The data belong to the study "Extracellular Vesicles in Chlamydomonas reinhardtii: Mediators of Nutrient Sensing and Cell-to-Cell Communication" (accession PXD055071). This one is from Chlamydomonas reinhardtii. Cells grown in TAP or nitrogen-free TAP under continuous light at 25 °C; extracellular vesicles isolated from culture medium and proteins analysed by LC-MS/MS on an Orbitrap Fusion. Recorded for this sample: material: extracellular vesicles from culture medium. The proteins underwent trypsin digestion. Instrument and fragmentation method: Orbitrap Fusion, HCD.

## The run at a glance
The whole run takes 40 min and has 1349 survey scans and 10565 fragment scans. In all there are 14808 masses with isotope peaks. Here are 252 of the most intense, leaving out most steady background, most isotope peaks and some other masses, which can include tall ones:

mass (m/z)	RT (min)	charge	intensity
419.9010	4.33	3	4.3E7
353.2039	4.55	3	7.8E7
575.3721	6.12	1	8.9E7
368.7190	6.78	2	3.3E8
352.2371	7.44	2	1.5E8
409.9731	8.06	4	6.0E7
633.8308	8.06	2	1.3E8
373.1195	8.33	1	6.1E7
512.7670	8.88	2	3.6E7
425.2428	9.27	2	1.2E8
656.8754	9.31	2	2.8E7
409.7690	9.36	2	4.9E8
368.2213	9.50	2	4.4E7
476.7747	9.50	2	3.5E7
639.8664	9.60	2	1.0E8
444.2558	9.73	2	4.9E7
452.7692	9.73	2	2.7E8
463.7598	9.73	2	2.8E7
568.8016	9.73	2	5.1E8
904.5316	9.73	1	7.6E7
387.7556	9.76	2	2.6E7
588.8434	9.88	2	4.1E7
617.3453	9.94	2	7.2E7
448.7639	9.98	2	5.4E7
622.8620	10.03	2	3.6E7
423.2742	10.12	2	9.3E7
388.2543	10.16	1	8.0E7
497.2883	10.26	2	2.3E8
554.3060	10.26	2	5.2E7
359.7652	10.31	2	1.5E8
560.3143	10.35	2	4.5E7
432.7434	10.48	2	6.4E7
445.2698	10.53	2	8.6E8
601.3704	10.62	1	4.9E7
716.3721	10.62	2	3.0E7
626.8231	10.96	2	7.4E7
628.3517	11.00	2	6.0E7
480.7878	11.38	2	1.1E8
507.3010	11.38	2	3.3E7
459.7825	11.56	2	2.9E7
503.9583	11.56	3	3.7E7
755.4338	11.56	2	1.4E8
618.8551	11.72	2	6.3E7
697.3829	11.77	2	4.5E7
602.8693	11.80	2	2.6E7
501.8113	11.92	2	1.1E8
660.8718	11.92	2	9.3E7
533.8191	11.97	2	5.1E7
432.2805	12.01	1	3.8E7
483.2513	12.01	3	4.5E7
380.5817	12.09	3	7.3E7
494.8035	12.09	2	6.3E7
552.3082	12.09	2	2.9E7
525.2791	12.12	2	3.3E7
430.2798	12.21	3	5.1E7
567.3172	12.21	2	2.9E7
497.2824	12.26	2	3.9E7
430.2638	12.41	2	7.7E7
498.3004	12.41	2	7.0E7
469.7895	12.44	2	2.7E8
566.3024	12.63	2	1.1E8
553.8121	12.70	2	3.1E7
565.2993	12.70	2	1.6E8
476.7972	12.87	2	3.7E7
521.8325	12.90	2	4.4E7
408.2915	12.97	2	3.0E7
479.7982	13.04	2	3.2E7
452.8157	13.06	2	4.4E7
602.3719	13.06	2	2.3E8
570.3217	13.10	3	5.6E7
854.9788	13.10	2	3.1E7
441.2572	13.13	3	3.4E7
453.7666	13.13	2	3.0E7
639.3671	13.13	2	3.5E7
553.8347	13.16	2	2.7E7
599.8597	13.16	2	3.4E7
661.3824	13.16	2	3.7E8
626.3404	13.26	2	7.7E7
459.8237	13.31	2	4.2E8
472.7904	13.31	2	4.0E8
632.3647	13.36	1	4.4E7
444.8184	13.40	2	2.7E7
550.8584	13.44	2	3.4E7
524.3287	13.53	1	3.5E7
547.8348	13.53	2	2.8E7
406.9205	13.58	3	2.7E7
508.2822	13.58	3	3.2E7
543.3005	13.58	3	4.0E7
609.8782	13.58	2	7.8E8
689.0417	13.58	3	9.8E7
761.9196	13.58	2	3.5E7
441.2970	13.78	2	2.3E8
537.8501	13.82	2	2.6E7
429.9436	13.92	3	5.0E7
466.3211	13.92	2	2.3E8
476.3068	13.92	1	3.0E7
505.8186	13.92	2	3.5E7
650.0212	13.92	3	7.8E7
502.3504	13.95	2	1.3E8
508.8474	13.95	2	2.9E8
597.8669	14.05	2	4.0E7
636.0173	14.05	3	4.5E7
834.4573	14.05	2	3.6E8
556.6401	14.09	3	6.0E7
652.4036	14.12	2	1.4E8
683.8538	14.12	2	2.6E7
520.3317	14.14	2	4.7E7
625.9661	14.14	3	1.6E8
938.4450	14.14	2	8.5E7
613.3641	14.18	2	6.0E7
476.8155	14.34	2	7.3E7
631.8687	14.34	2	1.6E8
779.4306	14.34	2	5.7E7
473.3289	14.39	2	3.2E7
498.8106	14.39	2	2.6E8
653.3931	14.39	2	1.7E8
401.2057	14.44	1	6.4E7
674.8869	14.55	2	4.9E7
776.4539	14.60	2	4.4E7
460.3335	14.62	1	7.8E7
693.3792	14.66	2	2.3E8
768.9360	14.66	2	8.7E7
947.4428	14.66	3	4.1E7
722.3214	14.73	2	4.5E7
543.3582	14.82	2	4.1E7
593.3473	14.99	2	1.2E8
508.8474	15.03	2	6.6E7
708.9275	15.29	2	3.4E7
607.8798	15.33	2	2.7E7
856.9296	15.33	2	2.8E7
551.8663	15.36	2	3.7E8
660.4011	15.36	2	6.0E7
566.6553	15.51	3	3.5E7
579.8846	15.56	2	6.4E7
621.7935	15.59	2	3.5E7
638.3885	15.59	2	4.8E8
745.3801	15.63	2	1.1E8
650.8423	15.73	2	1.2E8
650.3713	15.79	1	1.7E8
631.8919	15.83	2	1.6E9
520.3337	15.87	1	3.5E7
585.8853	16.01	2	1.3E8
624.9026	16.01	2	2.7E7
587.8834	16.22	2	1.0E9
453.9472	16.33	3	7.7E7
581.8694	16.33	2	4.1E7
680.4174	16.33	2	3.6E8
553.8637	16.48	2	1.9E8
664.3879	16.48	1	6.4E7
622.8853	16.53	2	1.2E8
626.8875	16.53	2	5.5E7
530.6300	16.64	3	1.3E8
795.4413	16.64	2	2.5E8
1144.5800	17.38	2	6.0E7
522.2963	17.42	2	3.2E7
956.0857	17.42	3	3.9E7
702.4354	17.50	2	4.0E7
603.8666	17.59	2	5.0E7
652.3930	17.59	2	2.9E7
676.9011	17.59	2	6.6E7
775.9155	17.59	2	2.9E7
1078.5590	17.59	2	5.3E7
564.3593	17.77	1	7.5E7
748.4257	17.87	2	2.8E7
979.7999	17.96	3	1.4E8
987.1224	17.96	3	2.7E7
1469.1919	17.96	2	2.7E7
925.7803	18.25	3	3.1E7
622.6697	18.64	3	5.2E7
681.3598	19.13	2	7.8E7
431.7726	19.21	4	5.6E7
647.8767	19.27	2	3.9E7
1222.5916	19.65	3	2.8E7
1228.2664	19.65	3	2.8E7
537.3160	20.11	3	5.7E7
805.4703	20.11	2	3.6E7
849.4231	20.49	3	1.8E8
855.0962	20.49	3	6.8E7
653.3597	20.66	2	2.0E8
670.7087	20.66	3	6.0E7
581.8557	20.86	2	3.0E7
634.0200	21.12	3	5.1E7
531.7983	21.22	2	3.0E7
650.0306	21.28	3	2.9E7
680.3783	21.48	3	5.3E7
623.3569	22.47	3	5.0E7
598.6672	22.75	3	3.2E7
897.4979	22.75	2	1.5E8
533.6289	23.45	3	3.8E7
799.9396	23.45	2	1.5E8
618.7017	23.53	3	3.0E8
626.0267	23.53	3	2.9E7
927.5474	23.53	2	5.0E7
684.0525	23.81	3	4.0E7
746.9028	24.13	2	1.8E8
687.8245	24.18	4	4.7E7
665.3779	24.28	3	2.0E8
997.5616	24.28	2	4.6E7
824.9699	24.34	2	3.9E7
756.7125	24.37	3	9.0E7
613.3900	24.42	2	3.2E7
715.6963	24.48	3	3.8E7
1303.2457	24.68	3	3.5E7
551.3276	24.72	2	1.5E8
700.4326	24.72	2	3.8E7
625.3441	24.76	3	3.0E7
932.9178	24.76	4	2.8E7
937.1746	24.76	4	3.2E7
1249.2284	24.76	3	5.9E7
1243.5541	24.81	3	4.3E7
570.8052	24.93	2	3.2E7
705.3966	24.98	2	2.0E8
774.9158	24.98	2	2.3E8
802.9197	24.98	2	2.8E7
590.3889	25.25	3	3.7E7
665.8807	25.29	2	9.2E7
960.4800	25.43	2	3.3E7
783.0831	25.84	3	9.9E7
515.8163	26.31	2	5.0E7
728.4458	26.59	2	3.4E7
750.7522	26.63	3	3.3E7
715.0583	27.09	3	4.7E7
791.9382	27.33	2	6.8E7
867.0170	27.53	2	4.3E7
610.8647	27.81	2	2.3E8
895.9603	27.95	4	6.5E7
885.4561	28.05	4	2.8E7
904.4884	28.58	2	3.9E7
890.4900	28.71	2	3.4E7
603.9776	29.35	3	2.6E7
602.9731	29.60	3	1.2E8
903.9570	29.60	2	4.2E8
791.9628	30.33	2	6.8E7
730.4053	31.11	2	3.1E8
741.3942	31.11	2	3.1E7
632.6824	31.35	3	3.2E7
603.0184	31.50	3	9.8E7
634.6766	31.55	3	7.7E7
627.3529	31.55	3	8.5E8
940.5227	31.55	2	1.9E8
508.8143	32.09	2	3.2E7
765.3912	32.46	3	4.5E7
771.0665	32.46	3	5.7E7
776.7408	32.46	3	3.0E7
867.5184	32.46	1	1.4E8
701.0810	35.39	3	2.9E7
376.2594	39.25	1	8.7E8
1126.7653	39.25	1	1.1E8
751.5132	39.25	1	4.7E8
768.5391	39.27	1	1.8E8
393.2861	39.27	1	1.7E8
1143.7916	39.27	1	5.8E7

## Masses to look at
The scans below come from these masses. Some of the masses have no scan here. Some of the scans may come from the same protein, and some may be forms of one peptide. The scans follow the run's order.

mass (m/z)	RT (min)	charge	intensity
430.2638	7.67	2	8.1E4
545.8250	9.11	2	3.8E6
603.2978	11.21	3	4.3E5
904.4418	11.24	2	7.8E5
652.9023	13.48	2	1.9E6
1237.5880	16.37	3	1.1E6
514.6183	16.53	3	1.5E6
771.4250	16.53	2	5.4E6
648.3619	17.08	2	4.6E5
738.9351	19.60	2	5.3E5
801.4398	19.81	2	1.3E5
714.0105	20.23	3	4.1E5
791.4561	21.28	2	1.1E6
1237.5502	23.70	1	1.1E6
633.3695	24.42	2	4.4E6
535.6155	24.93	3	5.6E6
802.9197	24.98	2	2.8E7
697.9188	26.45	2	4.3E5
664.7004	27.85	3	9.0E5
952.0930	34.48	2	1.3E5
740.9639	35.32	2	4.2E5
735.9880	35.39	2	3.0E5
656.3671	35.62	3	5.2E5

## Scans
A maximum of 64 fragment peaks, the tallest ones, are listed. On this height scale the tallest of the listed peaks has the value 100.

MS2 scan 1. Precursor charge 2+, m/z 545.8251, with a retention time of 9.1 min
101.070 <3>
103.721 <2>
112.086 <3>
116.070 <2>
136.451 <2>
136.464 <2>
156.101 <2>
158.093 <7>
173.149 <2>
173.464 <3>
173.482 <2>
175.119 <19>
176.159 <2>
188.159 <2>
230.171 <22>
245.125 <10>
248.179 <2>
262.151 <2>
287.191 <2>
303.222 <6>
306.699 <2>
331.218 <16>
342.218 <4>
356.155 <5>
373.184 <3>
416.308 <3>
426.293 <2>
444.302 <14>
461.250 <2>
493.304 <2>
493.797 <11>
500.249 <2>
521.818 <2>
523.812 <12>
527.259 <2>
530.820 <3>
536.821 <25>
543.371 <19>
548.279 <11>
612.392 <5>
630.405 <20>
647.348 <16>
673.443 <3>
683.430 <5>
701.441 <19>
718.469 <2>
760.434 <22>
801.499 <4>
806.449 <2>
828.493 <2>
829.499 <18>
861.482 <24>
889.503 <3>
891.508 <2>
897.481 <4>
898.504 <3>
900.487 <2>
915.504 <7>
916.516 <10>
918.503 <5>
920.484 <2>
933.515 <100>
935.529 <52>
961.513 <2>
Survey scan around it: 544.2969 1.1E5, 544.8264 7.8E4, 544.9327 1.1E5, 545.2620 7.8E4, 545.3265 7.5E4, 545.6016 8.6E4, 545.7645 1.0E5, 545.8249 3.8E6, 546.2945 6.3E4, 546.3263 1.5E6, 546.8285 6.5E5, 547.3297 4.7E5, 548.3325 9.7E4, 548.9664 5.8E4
Top candidate: [TMT6plex]-TIVSAQSR
Assignment confidence: near certain, 99%
Other contenders: none
Protein: DNA-directed RNA polymerase subunit beta'' (rpoC2, Q7PCJ6)
Annotation: 101.070 (Imm-Q), 112.086 (Imm-R-NH3), 158.093 (y1-NH3), 175.119 (y1), 230.171 (intact tag), 245.125 (y2-NH3), 262.151 (y2), 303.222 (a1), 331.218 (b1), 373.184 (y3-NH3), 416.308 (a2), 426.293 (b2-H2O), 444.302 (b2), 461.250 (y4), 536.821 (parent-H2O²⁺), 543.371 (b3), 548.279 (y5), 612.392 (b4-H2O), 630.405 (b4), 647.348 (y6), 673.443 (a5), 683.430 (b5-H2O), 701.441 (b5), 760.434 (y7), 801.499 (a6), 829.499 (b6)

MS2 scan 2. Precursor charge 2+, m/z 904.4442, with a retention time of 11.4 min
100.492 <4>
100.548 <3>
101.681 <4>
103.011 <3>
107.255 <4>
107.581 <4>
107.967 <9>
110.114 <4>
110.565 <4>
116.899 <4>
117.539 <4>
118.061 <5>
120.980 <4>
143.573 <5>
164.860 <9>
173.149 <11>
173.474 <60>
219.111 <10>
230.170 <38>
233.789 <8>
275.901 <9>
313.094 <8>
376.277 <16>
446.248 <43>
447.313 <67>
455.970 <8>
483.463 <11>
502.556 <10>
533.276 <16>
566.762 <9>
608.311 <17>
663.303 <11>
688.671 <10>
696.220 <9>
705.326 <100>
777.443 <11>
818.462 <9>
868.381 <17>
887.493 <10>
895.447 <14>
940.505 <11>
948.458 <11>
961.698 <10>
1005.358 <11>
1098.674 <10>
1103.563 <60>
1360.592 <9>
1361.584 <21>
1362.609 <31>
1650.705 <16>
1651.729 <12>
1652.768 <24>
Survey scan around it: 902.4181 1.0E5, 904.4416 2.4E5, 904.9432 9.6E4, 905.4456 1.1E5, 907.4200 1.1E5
Top candidate: [TMT6plex]-TDSGN[Deamidated]YYQSDAK[TMT6plex]
Assignment confidence: near certain, 99%
Other contenders: none
Protein: Uncharacterized protein (CHLRE_13g577352v5, A0A2K3D081)
Annotation: 230.170 (intact tag), 376.277 (y1), 446.248 (b2), 447.313 (y2), 533.276 (b3), 705.326 (b5), 777.443 (y5), 868.381 (b6), 895.447 (parent-H2O²⁺), 940.505 (y6), 1103.563 (y7), 1361.584 (b10)

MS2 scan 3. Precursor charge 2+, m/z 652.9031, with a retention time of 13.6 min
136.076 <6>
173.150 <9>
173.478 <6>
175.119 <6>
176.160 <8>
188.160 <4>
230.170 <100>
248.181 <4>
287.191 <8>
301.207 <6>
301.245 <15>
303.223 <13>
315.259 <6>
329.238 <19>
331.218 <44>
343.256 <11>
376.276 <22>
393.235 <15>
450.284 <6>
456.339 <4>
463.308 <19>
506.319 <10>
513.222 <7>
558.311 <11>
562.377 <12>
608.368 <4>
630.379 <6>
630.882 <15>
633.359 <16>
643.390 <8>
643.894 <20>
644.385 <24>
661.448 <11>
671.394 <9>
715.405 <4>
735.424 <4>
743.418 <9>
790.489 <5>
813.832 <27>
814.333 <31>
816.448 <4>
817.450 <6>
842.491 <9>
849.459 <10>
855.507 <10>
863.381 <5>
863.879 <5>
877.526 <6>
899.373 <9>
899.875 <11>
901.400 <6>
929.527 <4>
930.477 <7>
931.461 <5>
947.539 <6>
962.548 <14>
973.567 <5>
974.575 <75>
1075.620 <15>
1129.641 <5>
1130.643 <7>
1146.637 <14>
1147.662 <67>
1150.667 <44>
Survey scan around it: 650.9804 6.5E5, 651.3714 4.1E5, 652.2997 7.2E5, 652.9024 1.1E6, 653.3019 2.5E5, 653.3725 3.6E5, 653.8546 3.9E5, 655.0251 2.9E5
Top candidate: [TMT6plex]-IINSNASK[TMT6plex]
Assignment confidence: likely, 70%
Other contenders: none
Protein: DNA-directed RNA polymerase subunit beta'' (rpoC2, Q7PCJ6), if the peptide is right
Annotation: 230.170 (intact tag), 315.259 (a1), 343.256 (b1), 376.276 (y1), 456.339 (b2), 463.308 (y2), 630.379 (y4-H2O), 643.894 (parent-H2O²⁺), 644.385 (parent-NH3²⁺), 735.424 (y5), 842.491 (b6), 849.459 (y6), 929.527 (b7), 962.548 (y7)

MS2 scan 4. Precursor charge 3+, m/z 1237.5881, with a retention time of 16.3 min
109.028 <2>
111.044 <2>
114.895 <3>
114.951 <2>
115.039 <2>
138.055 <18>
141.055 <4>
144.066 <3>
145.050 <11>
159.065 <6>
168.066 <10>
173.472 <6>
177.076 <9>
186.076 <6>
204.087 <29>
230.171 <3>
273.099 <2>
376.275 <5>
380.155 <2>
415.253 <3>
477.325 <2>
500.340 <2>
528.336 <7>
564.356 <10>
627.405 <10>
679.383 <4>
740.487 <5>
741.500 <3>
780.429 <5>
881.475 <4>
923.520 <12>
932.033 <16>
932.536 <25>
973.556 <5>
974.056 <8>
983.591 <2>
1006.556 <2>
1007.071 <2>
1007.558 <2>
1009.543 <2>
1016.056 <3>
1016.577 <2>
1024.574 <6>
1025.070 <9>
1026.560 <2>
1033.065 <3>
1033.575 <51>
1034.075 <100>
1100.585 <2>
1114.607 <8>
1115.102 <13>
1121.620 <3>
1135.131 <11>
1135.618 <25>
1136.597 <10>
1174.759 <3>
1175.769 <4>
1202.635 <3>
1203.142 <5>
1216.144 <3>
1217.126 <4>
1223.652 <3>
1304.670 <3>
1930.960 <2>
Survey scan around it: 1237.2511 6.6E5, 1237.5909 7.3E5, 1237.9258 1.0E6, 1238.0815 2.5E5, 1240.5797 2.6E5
Top candidate: unassigned

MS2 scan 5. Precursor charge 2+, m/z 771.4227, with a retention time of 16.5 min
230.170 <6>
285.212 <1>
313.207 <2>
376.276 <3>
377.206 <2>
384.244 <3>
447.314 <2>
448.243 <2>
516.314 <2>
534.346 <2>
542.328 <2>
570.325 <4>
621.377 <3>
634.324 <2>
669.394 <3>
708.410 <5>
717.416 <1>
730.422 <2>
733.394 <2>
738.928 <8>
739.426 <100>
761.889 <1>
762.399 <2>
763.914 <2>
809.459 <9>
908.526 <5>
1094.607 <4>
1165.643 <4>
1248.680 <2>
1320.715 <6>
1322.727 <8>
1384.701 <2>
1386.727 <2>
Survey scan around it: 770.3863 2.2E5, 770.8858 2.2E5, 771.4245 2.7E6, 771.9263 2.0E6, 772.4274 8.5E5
Top candidate: [TMT6plex]-M[Oxidation]AWVTSSSAK[TMT6plex]
Assignment confidence: near certain, 99%
Other contenders: none
Protein: Uncharacterized protein (CHLRE_13g577352v5, A0A2K3D081)
Annotation: 230.170 (intact tag), 376.276 (y1), 377.206 (b1), 384.244 (b2-CH4SO), 447.314 (y2), 448.243 (b2), 534.346 (y3), 570.325 (b3-CH4SO), 621.377 (y4), 634.324 (b3), 669.394 (b4-CH4SO), 708.410 (y5), 733.394 (b4), 739.426 (parent-CH4SO²⁺), 809.459 (y6), 908.526 (y7), 1094.607 (y8), 1165.643 (y9)

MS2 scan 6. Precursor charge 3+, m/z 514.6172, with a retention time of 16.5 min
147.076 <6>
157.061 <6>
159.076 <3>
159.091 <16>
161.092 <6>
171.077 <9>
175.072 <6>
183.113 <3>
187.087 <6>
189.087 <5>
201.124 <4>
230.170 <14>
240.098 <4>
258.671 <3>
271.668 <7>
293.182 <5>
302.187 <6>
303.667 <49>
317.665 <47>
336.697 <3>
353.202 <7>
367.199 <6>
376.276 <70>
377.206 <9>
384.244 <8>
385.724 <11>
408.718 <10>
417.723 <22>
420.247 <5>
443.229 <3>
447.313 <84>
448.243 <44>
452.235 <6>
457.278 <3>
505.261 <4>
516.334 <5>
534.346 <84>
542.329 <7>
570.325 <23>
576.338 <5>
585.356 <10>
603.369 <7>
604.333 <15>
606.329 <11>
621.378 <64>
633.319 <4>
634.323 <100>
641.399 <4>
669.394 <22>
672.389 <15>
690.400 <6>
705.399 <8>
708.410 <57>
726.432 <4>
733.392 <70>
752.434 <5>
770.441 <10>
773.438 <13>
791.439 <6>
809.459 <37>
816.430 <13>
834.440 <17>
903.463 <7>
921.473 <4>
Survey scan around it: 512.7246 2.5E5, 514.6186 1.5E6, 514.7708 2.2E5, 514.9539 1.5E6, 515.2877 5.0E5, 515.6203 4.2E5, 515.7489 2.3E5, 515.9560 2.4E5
The same neutral mass as scan 5, in a different charge state and at about the same time. Recurring here: that scan's b3, b4, y1, y2, y3, y4, y5 and y6.
Top candidate: [TMT6plex]-M[Oxidation]AWVTSSSAK[TMT6plex]
Assignment confidence: near certain, 99%
Other contenders: none
Protein: Uncharacterized protein (CHLRE_13g577352v5, A0A2K3D081)
Annotation: 147.076 (internal SS-CO), 157.061 (internal SS-H2O), 159.076 (internal SA), 159.091 (Imm-W), 161.092 (internal TS-CO), 171.077 (internal TS-H2O), 175.072 (internal SS), 183.113 (internal VT-H2O), 189.087 (internal TS), 201.124 (internal VT), 230.170 (intact tag), 258.671 (y3-H2O²⁺), 302.187 (y4-H2O²⁺), 376.276 (y1), 377.206 (b1), 384.244 (b2-CH4SO), 420.247 (a2), 447.313 (y2), 448.243 (b2), 516.334 (y3-H2O), 534.346 (y3), 570.325 (b3-CH4SO), 603.369 (y4-H2O), 606.329 (a3), 621.378 (y4), 634.323 (b3), 669.394 (b4-CH4SO), 690.400 (y5-H2O), 705.399 (a4), 708.410 (y5), 733.392 (b4), 770.441 (b5-CH4SO), 809.459 (y6), 816.430 (b5-H2O), 834.440 (b5), 903.463 (b6-H2O), 921.473 (b6)

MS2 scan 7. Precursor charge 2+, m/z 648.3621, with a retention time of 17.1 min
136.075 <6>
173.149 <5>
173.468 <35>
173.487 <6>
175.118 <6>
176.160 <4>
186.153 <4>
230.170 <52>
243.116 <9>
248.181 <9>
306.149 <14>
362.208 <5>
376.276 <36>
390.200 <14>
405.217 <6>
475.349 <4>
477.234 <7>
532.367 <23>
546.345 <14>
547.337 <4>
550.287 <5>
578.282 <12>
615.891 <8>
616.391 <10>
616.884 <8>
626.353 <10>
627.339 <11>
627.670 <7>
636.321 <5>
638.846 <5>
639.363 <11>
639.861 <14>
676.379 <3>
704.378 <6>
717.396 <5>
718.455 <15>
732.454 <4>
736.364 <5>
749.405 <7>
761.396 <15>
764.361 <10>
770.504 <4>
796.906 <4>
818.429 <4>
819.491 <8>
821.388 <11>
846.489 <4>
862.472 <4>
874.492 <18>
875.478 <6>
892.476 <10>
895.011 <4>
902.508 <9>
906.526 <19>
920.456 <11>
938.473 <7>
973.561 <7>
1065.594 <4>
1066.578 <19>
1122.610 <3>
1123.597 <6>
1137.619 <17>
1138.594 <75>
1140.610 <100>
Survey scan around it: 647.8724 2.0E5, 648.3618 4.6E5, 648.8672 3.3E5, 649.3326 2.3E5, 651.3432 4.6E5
Top candidate: [TMT6plex]-C[Carbamidomethyl]STWGVK[TMT6plex]
Assignment confidence: near certain, 99%
Other contenders: none
Protein: Uncharacterized protein (CHLRE_13g577352v5, A0A2K3D081)
Annotation: 230.170 (intact tag), 362.208 (a1), 376.276 (y1), 390.200 (b1), 475.349 (y2), 477.234 (b2), 532.367 (y3), 550.287 (a3), 578.282 (b3), 639.363 (parent-H2O²⁺), 639.861 (parent-NH3²⁺), 718.455 (y4), 736.364 (a4), 764.361 (b4), 819.491 (y5), 821.388 (b5), 906.526 (y6), 920.456 (b6)

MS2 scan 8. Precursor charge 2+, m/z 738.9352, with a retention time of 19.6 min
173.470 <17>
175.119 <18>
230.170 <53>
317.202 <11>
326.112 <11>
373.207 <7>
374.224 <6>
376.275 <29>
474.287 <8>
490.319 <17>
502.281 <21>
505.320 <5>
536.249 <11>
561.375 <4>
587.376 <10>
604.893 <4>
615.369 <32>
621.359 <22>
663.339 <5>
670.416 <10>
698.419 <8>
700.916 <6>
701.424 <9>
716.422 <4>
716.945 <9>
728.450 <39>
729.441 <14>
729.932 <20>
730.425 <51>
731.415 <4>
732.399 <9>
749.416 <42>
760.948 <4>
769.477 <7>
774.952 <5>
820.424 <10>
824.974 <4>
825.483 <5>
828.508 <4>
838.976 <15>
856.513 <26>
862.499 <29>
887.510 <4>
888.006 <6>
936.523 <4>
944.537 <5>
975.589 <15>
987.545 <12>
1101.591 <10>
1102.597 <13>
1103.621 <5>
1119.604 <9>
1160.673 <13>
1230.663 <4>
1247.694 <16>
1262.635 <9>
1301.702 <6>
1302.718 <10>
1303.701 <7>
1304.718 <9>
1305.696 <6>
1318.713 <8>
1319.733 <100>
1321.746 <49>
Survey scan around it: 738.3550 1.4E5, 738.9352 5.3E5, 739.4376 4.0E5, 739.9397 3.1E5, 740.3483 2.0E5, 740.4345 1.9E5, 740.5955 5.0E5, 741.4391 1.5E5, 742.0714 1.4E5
Top candidate: [TMT6plex]-SGQLIQMNK[TMT6plex]
Assignment confidence: near certain, 99%
Other contenders: none
Protein: DNA-directed RNA polymerase subunit beta'' (rpoC2, Q7PCJ6)
Annotation: 230.170 (intact tag), 317.202 (b1), 374.224 (b2), 376.275 (y1), 474.287 (a3), 490.319 (y2), 502.281 (b3), 615.369 (b4), 621.359 (y3), 728.450 (b5), 729.932 (parent-H2O²⁺), 730.425 (parent-NH3²⁺), 732.399 (y4-NH3), 749.416 (y4), 856.513 (b6), 862.499 (y5), 975.589 (y6), 987.545 (b7), 1101.591 (b8), 1102.597 (b8 M+1), 1160.673 (y8)

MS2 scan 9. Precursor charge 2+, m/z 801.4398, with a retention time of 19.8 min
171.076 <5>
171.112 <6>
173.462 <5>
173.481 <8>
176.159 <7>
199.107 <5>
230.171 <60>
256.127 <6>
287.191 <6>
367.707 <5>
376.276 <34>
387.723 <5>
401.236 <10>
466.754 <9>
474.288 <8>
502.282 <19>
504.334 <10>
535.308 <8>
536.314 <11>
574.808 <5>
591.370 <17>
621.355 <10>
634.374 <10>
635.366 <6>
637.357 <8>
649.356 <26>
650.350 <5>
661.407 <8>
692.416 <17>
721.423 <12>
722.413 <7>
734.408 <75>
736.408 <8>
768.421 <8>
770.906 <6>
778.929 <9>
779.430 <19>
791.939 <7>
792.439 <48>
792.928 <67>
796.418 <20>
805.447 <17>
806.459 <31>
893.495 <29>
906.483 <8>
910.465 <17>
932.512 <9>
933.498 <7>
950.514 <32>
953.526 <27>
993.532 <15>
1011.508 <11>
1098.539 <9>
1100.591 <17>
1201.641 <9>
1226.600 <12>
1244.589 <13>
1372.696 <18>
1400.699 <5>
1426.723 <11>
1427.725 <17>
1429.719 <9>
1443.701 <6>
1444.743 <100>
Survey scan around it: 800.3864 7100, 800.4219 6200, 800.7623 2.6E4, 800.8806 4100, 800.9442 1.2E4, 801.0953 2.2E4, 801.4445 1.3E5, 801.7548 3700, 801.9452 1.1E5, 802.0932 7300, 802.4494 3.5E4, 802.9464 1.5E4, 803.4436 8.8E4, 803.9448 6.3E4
Top candidate: [TMT6plex]-GNTFFNTSQK[TMT6plex]
Assignment confidence: near certain, 99%
Other contenders: none
Protein: DNA-directed RNA polymerase subunit beta'' (rpoC2, Q7PCJ6)
Annotation: 230.171 (intact tag), 287.191 (b1), 376.276 (y1), 401.236 (b2), 474.288 (a3), 502.282 (b3), 504.334 (y2), 591.370 (y3), 621.355 (a4), 649.356 (b4), 692.416 (y4), 768.421 (a5), 792.439 (parent-H2O²⁺), 792.928 (parent-NH3²⁺), 796.418 (b5), 806.459 (y5), 910.465 (b6), 953.526 (y6), 1011.508 (b7), 1098.539 (b8), 1100.591 (y7), 1201.641 (y8), 1226.600 (b9)

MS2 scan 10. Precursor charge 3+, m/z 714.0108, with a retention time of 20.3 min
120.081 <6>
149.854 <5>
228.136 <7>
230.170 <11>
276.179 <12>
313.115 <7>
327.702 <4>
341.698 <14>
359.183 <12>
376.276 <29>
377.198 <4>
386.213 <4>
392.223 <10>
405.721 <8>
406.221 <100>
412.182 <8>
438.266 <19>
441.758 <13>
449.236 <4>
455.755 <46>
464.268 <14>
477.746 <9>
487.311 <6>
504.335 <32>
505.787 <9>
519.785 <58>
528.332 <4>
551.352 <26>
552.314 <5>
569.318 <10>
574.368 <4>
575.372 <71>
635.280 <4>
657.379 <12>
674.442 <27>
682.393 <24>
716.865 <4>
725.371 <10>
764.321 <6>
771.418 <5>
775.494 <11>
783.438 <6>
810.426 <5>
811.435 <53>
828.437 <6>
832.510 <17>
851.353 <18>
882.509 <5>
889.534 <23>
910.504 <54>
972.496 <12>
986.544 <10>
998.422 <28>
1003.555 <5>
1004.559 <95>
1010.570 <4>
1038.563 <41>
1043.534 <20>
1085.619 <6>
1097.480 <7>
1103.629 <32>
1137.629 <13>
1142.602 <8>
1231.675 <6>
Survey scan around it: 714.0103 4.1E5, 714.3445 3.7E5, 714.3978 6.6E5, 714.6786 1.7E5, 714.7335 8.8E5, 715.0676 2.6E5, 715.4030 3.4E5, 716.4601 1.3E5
Top candidate: [TMT6plex]-LNAEGGGSGAVFSEEEW[Oxidation]R
Assignment confidence: toss-up, 40%
Other contenders: none
Protein: Intraflagellar transport protein 81 (IFT81, Q68RJ5), if the peptide is right
Annotation: 120.081 (Imm-F), 230.170 (intact tag), 359.183 (y2-H2O), 377.198 (y2), 528.332 (b3), 635.280 (y4), 657.379 (b4), 764.321 (y5), 771.418 (b6), 810.426 (b7-H2O), 828.437 (b7), 851.353 (y6), 972.496 (b9), 998.422 (y7), 1043.534 (b10), 1097.480 (y8), 1142.602 (b11)

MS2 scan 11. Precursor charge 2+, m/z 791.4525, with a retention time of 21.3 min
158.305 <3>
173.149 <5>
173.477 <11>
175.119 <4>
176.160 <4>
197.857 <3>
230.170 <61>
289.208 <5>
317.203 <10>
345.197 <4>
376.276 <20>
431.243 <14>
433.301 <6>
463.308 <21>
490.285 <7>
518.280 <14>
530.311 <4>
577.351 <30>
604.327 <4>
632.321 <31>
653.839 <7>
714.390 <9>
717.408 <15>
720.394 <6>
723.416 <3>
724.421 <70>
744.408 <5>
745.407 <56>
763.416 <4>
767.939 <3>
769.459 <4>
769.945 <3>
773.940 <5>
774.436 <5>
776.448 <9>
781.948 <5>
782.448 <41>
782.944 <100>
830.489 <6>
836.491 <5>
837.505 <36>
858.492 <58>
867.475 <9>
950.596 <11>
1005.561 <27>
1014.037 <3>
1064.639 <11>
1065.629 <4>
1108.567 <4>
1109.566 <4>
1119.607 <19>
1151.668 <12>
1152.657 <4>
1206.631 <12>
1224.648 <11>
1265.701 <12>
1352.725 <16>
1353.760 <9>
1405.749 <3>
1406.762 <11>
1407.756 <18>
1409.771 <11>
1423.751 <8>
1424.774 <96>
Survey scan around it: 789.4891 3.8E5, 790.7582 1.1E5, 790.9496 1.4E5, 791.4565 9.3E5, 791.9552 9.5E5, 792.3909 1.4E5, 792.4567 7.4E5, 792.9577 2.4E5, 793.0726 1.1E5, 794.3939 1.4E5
Top candidate: [TMT6plex]-SNSNLIFNSK[TMT6plex]
Assignment confidence: near certain, 99%
Other contenders: none
Protein: DNA-directed RNA polymerase subunit beta'' (rpoC2, Q7PCJ6)
Annotation: 230.170 (intact tag), 289.208 (a1), 317.203 (b1), 376.276 (y1), 431.243 (b2), 463.308 (y2), 490.285 (a3), 518.280 (b3), 577.351 (y3), 604.327 (a4), 632.321 (b4), 717.408 (a5), 724.421 (y4), 745.407 (b5), 782.448 (parent-H2O²⁺), 782.944 (parent-NH3²⁺), 837.505 (y5), 858.492 (b6), 950.596 (y6), 1005.561 (b7), 1064.639 (y7), 1119.607 (b8), 1151.668 (y8), 1206.631 (b9), 1265.701 (y9)

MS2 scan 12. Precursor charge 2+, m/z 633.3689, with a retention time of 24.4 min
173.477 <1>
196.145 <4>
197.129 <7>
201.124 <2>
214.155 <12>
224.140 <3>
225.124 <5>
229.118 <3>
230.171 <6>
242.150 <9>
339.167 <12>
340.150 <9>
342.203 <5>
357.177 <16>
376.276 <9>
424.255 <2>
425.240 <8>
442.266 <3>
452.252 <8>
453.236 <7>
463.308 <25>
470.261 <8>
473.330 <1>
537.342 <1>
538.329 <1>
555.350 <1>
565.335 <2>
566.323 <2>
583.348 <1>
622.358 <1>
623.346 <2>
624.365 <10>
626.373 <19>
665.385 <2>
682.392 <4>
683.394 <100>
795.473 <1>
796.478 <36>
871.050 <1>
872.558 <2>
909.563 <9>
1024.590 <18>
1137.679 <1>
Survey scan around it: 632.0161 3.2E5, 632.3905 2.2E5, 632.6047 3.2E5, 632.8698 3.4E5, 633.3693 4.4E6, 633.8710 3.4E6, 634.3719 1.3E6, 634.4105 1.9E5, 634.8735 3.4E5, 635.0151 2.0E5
Top candidate: QLDLLGYSK[TMT6plex]
Assignment confidence: near certain, 99%
Other contenders: none
Protein: Uncharacterized protein (CHLRE_13g577352v5, A0A2K3D081)
Annotation: 201.124 (internal LD-CO), 214.155 (a2), 224.140 (b2-H2O), 225.124 (b2-NH3), 229.118 (internal LD), 230.171 (intact tag), 242.150 (b2), 339.167 (b3-H2O), 340.150 (b3-NH3), 342.203 (y4²⁺), 357.177 (b3), 376.276 (y1), 442.266 (a4), 452.252 (b4-H2O), 453.236 (b4-NH3), 463.308 (y2), 470.261 (b4), 555.350 (a5), 565.335 (b5-H2O), 566.323 (b5-NH3), 583.348 (b5), 622.358 (b6-H2O), 623.346 (b6-NH3), 624.365 (parent-H2O²⁺), 626.373 (y3), 665.385 (y4-H2O), 683.394 (y4), 796.478 (y5), 909.563 (y6), 1024.590 (y7), 1137.679 (y8)

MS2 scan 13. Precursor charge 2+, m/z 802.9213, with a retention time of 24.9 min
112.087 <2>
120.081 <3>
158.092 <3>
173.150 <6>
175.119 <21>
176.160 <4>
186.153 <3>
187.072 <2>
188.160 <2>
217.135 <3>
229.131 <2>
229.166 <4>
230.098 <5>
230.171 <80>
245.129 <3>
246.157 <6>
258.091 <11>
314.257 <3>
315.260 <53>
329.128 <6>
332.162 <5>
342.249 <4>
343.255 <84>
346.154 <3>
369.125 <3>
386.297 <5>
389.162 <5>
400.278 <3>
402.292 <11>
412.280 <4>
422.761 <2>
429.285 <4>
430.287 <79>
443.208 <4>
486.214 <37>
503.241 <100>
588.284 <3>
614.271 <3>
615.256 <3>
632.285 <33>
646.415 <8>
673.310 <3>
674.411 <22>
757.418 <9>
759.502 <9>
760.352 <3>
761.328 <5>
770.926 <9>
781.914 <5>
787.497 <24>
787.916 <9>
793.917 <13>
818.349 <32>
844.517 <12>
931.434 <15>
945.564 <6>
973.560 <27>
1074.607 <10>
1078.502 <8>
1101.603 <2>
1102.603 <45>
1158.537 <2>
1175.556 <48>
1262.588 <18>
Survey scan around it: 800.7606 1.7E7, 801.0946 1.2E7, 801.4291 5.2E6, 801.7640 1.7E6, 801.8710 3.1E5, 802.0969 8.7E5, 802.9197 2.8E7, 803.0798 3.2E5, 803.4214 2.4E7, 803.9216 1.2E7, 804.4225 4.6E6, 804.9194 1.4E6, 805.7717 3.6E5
Top candidate: [TMT6plex]-ISPFLGEEPC[Carbamidomethyl]AR
Assignment confidence: near certain, 99%
Other contenders: none
Protein: Pherophorin domain-containing protein (CHLRE_04g221450v5, A0A2K3DUA6)
Annotation: 112.087 (Imm-R-NH3), 120.081 (Imm-F), 158.092 (y1-NH3), 175.119 (y1), 187.072 (internal GE), 217.135 (internal PF-CO), 229.131 (y2-NH3), 230.098 (internal PC[Carbamidomethyl]-CO), 230.171 (intact tag), 245.129 (internal PF), 246.157 (y2), 258.091 (internal PC[Carbamidomethyl]), 315.260 (a1), 329.128 (internal PC[Carbamidomethyl]A), 332.162 (internal SPF), 343.255 (b1), 389.162 (y3-NH3), 402.292 (a2), 412.280 (b2-H2O), 430.287 (b2), 486.214 (y4-NH3), 503.241 (y4), 588.284 (y10²⁺), 614.271 (y5-H2O), 615.256 (y5-NH3), 632.285 (y5), 646.415 (a4), 674.411 (b4), 759.502 (a5), 761.328 (y6), 787.497 (b5), 793.917 (parent-H2O²⁺), 818.349 (y7), 844.517 (b6), 931.434 (y8), 945.564 (a7), 973.560 (b7), 1074.607 (a8), 1078.502 (y9), 1102.603 (b8), 1158.537 (y10-NH3), 1175.556 (y10), 1262.588 (y11)

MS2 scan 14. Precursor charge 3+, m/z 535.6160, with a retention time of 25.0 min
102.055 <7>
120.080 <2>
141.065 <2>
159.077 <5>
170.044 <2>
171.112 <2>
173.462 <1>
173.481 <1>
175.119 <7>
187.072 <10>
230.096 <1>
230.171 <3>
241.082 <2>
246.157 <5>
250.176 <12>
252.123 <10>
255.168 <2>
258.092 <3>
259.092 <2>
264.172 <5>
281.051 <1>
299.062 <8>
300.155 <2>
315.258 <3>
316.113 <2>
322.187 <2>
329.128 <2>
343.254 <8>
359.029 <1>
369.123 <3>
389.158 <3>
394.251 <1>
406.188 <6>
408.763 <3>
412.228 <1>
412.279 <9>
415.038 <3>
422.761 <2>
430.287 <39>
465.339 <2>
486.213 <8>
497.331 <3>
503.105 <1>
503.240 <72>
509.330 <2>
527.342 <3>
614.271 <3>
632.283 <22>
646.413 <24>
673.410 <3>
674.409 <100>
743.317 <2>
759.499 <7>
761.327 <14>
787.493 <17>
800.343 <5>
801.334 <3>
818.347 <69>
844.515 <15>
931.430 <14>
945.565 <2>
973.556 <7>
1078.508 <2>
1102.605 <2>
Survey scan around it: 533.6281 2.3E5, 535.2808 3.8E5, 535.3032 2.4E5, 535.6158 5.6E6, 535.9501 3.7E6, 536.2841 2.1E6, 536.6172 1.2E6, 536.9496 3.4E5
The same neutral mass as scan 13, at another charge and at about the same time. Recurring here: scan 13's y1, y2, y4, y5, y6, y7, y8 and y9.
Top candidate: [TMT6plex]-ISPFLGEEPC[Carbamidomethyl]AR
Assignment confidence: near certain, 99%
Other contenders: none
Protein: Pherophorin domain-containing protein (CHLRE_04g221450v5, A0A2K3DUA6)
Annotation: 102.055 (Imm-E), 120.080 (Imm-F), 159.077 (internal GE-CO), 171.112 (internal LG), 175.119 (y1), 187.072 (internal GE), 230.096 (internal PC[Carbamidomethyl]-CO), 230.171 (intact tag), 241.082 (internal EE-H2O), 246.157 (y2), 252.123 (y4²⁺), 258.092 (internal PC[Carbamidomethyl]), 259.092 (internal EE), 300.155 (internal LGE), 315.258 (a1), 316.113 (internal GEE), 329.128 (internal PC[Carbamidomethyl]A), 343.254 (b1), 389.158 (y3-NH3), 406.188 (y3), 412.279 (b2-H2O), 430.287 (b2), 486.213 (y4-NH3), 503.240 (y4), 509.330 (b3-H2O), 527.342 (b3), 614.271 (y5-H2O), 632.283 (y5), 646.413 (a4), 674.409 (b4), 743.317 (y6-H2O), 759.499 (a5), 761.327 (y6), 787.493 (b5), 800.343 (y7-H2O), 818.347 (y7), 844.515 (b6), 931.430 (y8), 945.565 (a7), 973.556 (b7), 1078.508 (y9), 1102.605 (b8)

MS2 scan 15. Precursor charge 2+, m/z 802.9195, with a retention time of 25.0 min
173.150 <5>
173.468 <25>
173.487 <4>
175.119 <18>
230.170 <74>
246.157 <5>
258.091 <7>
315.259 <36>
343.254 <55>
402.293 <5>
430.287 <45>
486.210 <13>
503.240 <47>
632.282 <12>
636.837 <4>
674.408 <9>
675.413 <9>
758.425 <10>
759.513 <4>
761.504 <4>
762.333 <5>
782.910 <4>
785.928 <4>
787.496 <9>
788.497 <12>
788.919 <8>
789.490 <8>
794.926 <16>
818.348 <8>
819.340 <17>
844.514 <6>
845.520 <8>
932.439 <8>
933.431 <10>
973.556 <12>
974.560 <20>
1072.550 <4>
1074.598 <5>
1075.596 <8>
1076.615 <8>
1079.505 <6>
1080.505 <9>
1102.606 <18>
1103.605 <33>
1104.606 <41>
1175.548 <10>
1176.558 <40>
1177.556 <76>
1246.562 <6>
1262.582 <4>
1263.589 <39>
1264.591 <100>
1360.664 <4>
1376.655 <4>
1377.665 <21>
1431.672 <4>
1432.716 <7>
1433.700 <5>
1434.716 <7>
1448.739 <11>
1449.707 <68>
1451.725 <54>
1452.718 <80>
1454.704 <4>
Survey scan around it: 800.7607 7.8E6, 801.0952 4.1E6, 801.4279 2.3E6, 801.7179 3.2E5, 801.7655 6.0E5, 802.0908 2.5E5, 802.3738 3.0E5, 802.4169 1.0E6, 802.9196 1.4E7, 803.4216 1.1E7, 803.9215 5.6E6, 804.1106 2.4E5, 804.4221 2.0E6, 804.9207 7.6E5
The same neutral mass as scan 14, at another charge and at about the same time. Shared peaks include that scan's b6, b7, b8, y1, y2, y4, y5 and y7.
Top candidate: [TMT6plex]-ISPFLGEEPC[Carbamidomethyl]AR
Assignment confidence: near certain, 99%
Other contenders: none
Protein: Pherophorin domain-containing protein (CHLRE_04g221450v5, A0A2K3DUA6)
Annotation: 175.119 (y1), 230.170 (intact tag), 246.157 (y2), 315.259 (a1), 343.254 (b1), 402.293 (a2), 430.287 (b2), 486.210 (y4-NH3), 503.240 (y4), 632.282 (y5), 674.408 (b4), 787.496 (b5), 818.348 (y7), 844.514 (b6), 973.556 (b7), 1074.598 (a8), 1102.606 (b8), 1175.548 (y10), 1262.582 (y11)

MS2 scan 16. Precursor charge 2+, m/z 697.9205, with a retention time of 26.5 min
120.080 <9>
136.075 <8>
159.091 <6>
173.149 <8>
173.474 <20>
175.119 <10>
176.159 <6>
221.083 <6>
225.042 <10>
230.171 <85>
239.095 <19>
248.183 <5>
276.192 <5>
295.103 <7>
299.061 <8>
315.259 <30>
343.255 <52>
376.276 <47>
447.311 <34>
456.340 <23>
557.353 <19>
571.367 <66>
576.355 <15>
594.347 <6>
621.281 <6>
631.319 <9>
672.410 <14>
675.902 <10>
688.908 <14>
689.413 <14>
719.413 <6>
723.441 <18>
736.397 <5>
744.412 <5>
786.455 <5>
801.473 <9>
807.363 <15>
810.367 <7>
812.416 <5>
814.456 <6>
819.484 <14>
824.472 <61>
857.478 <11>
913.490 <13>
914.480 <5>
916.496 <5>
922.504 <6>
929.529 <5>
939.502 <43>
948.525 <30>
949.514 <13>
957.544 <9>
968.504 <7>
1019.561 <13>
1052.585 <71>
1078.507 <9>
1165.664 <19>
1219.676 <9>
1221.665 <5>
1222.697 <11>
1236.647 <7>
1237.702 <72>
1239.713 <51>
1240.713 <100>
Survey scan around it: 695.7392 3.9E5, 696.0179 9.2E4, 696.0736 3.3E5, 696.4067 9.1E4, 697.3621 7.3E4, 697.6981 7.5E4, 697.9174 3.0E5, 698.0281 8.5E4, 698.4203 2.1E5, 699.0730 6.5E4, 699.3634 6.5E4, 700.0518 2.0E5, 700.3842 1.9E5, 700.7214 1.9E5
Top candidate: [TMT6plex]-IIDTFEAK[TMT6plex]
Assignment confidence: very likely, 95%
Other contenders: none
Protein: Heterogeneous nuclear ribonucleoprotein Q acidic domain-containing protein (CHLRE_10g437450v5, A0A2K3DAA3)
Annotation: 120.080 (Imm-F), 230.171 (intact tag), 315.259 (a1), 343.255 (b1), 376.276 (y1), 447.311 (y2), 456.340 (b2), 571.367 (b3), 576.355 (y3), 672.410 (b4), 688.908 (parent-H2O²⁺), 689.413 (parent-NH3²⁺), 801.473 (b5-H2O), 819.484 (b5), 824.472 (y5), 939.502 (y6), 948.525 (b6), 1019.561 (b7), 1052.585 (y7)

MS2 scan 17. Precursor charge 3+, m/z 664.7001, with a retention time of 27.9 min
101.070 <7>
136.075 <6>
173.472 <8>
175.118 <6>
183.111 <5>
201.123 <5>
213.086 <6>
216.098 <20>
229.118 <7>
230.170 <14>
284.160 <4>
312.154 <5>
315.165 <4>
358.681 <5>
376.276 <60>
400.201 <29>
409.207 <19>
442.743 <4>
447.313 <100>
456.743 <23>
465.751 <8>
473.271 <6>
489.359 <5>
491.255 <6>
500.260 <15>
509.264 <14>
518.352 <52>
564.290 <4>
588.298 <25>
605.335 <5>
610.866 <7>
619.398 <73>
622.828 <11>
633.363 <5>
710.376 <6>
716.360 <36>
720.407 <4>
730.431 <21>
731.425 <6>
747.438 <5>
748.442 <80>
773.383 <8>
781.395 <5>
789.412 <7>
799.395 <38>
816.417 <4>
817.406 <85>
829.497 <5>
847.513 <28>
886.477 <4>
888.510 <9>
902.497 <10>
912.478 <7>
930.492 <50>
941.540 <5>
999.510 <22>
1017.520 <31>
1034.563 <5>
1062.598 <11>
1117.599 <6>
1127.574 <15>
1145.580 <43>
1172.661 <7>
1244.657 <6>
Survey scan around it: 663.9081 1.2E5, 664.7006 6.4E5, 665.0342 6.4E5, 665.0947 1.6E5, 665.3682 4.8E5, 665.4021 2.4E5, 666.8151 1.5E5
Top candidate: [TMT6plex]-GWDQTLSQVETAAK[TMT6plex]
Assignment confidence: near certain, 99%
Other contenders: none
Protein: PhoD-like phosphatase domain-containing protein (CHLRE_01g045150v5, A0A2K3E7N7)
Annotation: 101.070 (Imm-Q), 183.111 (internal LS-H2O), 201.123 (internal LS), 216.098 (internal SQ), 229.118 (internal VE), 230.170 (intact tag), 315.165 (internal SQV), 376.276 (y1), 447.313 (y2), 473.271 (b2), 518.352 (y3), 588.298 (b3), 619.398 (y4), 716.360 (b4), 730.431 (y5-H2O), 748.442 (y5), 789.412 (a5), 799.395 (b5-H2O), 817.406 (b5), 829.497 (y6-H2O), 847.513 (y6), 902.497 (a6), 912.478 (b6-H2O), 930.492 (b6), 999.510 (b7-H2O), 1017.520 (b7), 1062.598 (y8), 1127.574 (b8-H2O), 1145.580 (b8), 1244.657 (b9)

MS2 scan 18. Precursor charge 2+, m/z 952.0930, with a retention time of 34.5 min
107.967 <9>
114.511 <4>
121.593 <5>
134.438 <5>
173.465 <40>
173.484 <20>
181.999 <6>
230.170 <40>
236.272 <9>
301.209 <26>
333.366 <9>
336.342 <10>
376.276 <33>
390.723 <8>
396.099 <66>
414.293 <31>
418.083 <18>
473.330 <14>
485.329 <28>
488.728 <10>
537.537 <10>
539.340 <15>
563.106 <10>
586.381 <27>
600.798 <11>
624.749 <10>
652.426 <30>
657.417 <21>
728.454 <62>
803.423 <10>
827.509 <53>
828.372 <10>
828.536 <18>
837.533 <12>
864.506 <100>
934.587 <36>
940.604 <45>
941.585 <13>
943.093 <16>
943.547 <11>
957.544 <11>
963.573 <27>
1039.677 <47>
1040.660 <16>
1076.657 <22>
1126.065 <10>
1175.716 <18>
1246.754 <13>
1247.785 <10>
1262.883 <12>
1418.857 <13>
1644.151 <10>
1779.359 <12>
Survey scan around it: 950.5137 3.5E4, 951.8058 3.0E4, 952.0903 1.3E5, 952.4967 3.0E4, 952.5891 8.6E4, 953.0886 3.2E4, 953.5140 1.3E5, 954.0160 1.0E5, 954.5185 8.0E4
Top candidate: no peptide assigned

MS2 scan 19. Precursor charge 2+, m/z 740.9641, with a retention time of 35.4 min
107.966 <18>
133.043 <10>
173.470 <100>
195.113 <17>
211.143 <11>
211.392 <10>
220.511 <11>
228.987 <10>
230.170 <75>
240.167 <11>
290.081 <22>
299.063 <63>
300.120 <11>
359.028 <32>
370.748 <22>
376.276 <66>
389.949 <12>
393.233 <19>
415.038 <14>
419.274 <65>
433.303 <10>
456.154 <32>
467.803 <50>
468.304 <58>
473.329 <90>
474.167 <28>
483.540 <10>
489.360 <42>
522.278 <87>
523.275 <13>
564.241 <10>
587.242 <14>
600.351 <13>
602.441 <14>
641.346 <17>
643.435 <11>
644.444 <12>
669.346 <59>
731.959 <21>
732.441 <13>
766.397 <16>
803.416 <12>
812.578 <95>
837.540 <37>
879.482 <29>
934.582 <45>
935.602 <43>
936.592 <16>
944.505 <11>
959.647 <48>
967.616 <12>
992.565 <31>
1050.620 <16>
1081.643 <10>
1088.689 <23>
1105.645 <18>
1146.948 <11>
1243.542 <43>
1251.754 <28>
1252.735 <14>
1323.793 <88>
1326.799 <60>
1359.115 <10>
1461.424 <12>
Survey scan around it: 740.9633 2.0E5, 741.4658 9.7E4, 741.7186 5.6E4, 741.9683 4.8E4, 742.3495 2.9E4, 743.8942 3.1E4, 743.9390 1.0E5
Top candidate: [TMT6plex]-YEFPLLLK[TMT6plex]
Assignment confidence: very likely, 95%
Other contenders: none
Protein: DNA-directed RNA polymerase subunit beta'' (rpoC2, Q7PCJ6)
Annotation: 230.170 (intact tag), 376.276 (y1), 393.233 (b1), 489.360 (y2), 522.278 (b2), 602.441 (y3), 641.346 (a3), 669.346 (b3), 731.959 (parent-H2O²⁺), 732.441 (parent-NH3²⁺), 766.397 (b4), 812.578 (y5), 879.482 (b5), 959.647 (y6), 992.565 (b6), 1088.689 (y7), 1105.645 (b7)

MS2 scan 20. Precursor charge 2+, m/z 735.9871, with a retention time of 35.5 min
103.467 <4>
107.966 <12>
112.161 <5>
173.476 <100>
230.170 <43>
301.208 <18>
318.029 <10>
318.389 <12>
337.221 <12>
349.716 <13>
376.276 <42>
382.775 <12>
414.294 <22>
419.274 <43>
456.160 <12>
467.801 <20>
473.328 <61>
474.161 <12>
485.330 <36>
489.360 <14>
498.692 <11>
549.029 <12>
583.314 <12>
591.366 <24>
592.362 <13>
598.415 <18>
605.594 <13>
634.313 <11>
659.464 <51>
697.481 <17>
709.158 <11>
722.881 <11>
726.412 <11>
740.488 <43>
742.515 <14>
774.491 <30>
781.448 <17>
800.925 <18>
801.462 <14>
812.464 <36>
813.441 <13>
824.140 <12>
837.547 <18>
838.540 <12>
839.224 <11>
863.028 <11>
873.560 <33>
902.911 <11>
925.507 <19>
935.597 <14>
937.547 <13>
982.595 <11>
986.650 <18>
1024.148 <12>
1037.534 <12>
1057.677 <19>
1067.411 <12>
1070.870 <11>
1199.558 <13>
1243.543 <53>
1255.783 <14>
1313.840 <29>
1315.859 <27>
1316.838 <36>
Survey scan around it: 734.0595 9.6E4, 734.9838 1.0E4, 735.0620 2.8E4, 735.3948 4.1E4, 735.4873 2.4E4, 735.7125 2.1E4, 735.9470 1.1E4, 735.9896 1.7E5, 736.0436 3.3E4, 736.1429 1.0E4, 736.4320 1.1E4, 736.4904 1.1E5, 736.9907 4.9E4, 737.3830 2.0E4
Top candidate: [TMT6plex]-AIALVDGLLK[TMT6plex]
Assignment confidence: near certain, 99%
Other contenders: none
Protein: tRNA-binding domain-containing protein (CHLRE_07g326950v5, A0A2K3DJL0)
Annotation: 230.170 (intact tag), 301.208 (b1), 376.276 (y1), 414.294 (b2), 485.330 (b3), 489.360 (y2), 598.415 (b4), 659.464 (y4), 697.481 (b5), 774.491 (y5), 873.560 (y6), 986.650 (y7), 1057.677 (y8)

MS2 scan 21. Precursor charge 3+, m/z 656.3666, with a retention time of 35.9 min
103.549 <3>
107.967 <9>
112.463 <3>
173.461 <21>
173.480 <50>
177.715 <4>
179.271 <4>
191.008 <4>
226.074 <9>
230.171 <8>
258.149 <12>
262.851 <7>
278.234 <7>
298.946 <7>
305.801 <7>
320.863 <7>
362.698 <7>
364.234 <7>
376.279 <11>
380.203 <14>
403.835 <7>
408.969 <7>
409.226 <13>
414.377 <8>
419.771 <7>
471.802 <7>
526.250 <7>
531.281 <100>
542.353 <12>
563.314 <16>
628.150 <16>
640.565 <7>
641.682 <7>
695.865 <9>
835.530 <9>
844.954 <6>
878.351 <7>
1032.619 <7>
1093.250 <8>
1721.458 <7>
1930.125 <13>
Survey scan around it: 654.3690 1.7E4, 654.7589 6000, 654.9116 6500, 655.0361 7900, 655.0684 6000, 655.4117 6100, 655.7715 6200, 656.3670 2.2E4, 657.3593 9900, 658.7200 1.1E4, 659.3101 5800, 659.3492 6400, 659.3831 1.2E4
Top candidate: not identified

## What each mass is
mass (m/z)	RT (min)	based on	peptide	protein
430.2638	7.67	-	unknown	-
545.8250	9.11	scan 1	[TMT6plex]-TIVSAQSR	rpoC2
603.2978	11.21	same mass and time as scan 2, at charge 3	[TMT6plex]-TDSGN[Deamidated]YYQSDAK[TMT6plex]	Uncharacterized protein (A0A2K3D081)
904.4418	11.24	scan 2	[TMT6plex]-TDSGN[Deamidated]YYQSDAK[TMT6plex]	Uncharacterized protein (A0A2K3D081)
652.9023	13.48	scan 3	[TMT6plex]-IINSNASK[TMT6plex] (uncertain)	rpoC2, if the peptide is right
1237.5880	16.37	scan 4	unknown	-
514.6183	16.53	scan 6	[TMT6plex]-M[Oxidation]AWVTSSSAK[TMT6plex]	Uncharacterized protein (A0A2K3D081)
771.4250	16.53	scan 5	[TMT6plex]-M[Oxidation]AWVTSSSAK[TMT6plex]	Uncharacterized protein (A0A2K3D081)
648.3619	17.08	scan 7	[TMT6plex]-C[Carbamidomethyl]STWGVK[TMT6plex]	Uncharacterized protein (A0A2K3D081)
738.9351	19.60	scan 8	[TMT6plex]-SGQLIQMNK[TMT6plex]	rpoC2
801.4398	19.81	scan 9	[TMT6plex]-GNTFFNTSQK[TMT6plex]	rpoC2
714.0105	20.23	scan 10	[TMT6plex]-LNAEGGGSGAVFSEEEW[Oxidation]R (only a guess)	IFT81, if the peptide is right
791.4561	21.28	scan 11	[TMT6plex]-SNSNLIFNSK[TMT6plex]	rpoC2
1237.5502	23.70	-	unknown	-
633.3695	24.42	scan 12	QLDLLGYSK[TMT6plex]	Uncharacterized protein (A0A2K3D081)
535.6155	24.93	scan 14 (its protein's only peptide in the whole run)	[TMT6plex]-ISPFLGEEPC[Carbamidomethyl]AR	Pherophorin domain-containing protein (A0A2K3DUA6) (rests on one peptide)
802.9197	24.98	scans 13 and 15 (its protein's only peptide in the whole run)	[TMT6plex]-ISPFLGEEPC[Carbamidomethyl]AR	Pherophorin domain-containing protein (A0A2K3DUA6) (rests on one peptide)
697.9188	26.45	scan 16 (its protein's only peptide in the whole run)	[TMT6plex]-IIDTFEAK[TMT6plex]	Heterogeneous nuclear ribonucleoprotein Q acidic domain-containing protein (A0A2K3DAA3) (rests on one peptide)
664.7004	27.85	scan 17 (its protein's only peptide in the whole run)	[TMT6plex]-GWDQTLSQVETAAK[TMT6plex]	PhoD-like phosphatase domain-containing protein (A0A2K3E7N7) (rests on one peptide)
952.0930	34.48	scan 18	unknown	-
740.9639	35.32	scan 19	[TMT6plex]-YEFPLLLK[TMT6plex]	rpoC2
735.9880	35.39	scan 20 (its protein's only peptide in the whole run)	[TMT6plex]-AIALVDGLLK[TMT6plex]	tRNA-binding domain-containing protein (A0A2K3DJL0) (rests on one peptide)
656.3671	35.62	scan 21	unknown	-

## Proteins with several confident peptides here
- Scans 1, 8, 9, 11 and 19: 5 peptides of DNA-directed RNA polymerase subunit beta'' (rpoC2, Q7PCJ6). These scans cover residues 340-347, 630-637, 1958-1967, 2380-2389 and 2620-2628 of its 3120 residues. Scan 3 may belong here too.
- Scans 2, 5, 6, 7 and 12: 4 peptides of Uncharacterized protein (CHLRE_13g577352v5, A0A2K3D081). These scans cover residues 608-619, 623-631, 882-888 and 1258-1267 of its 1765 residues.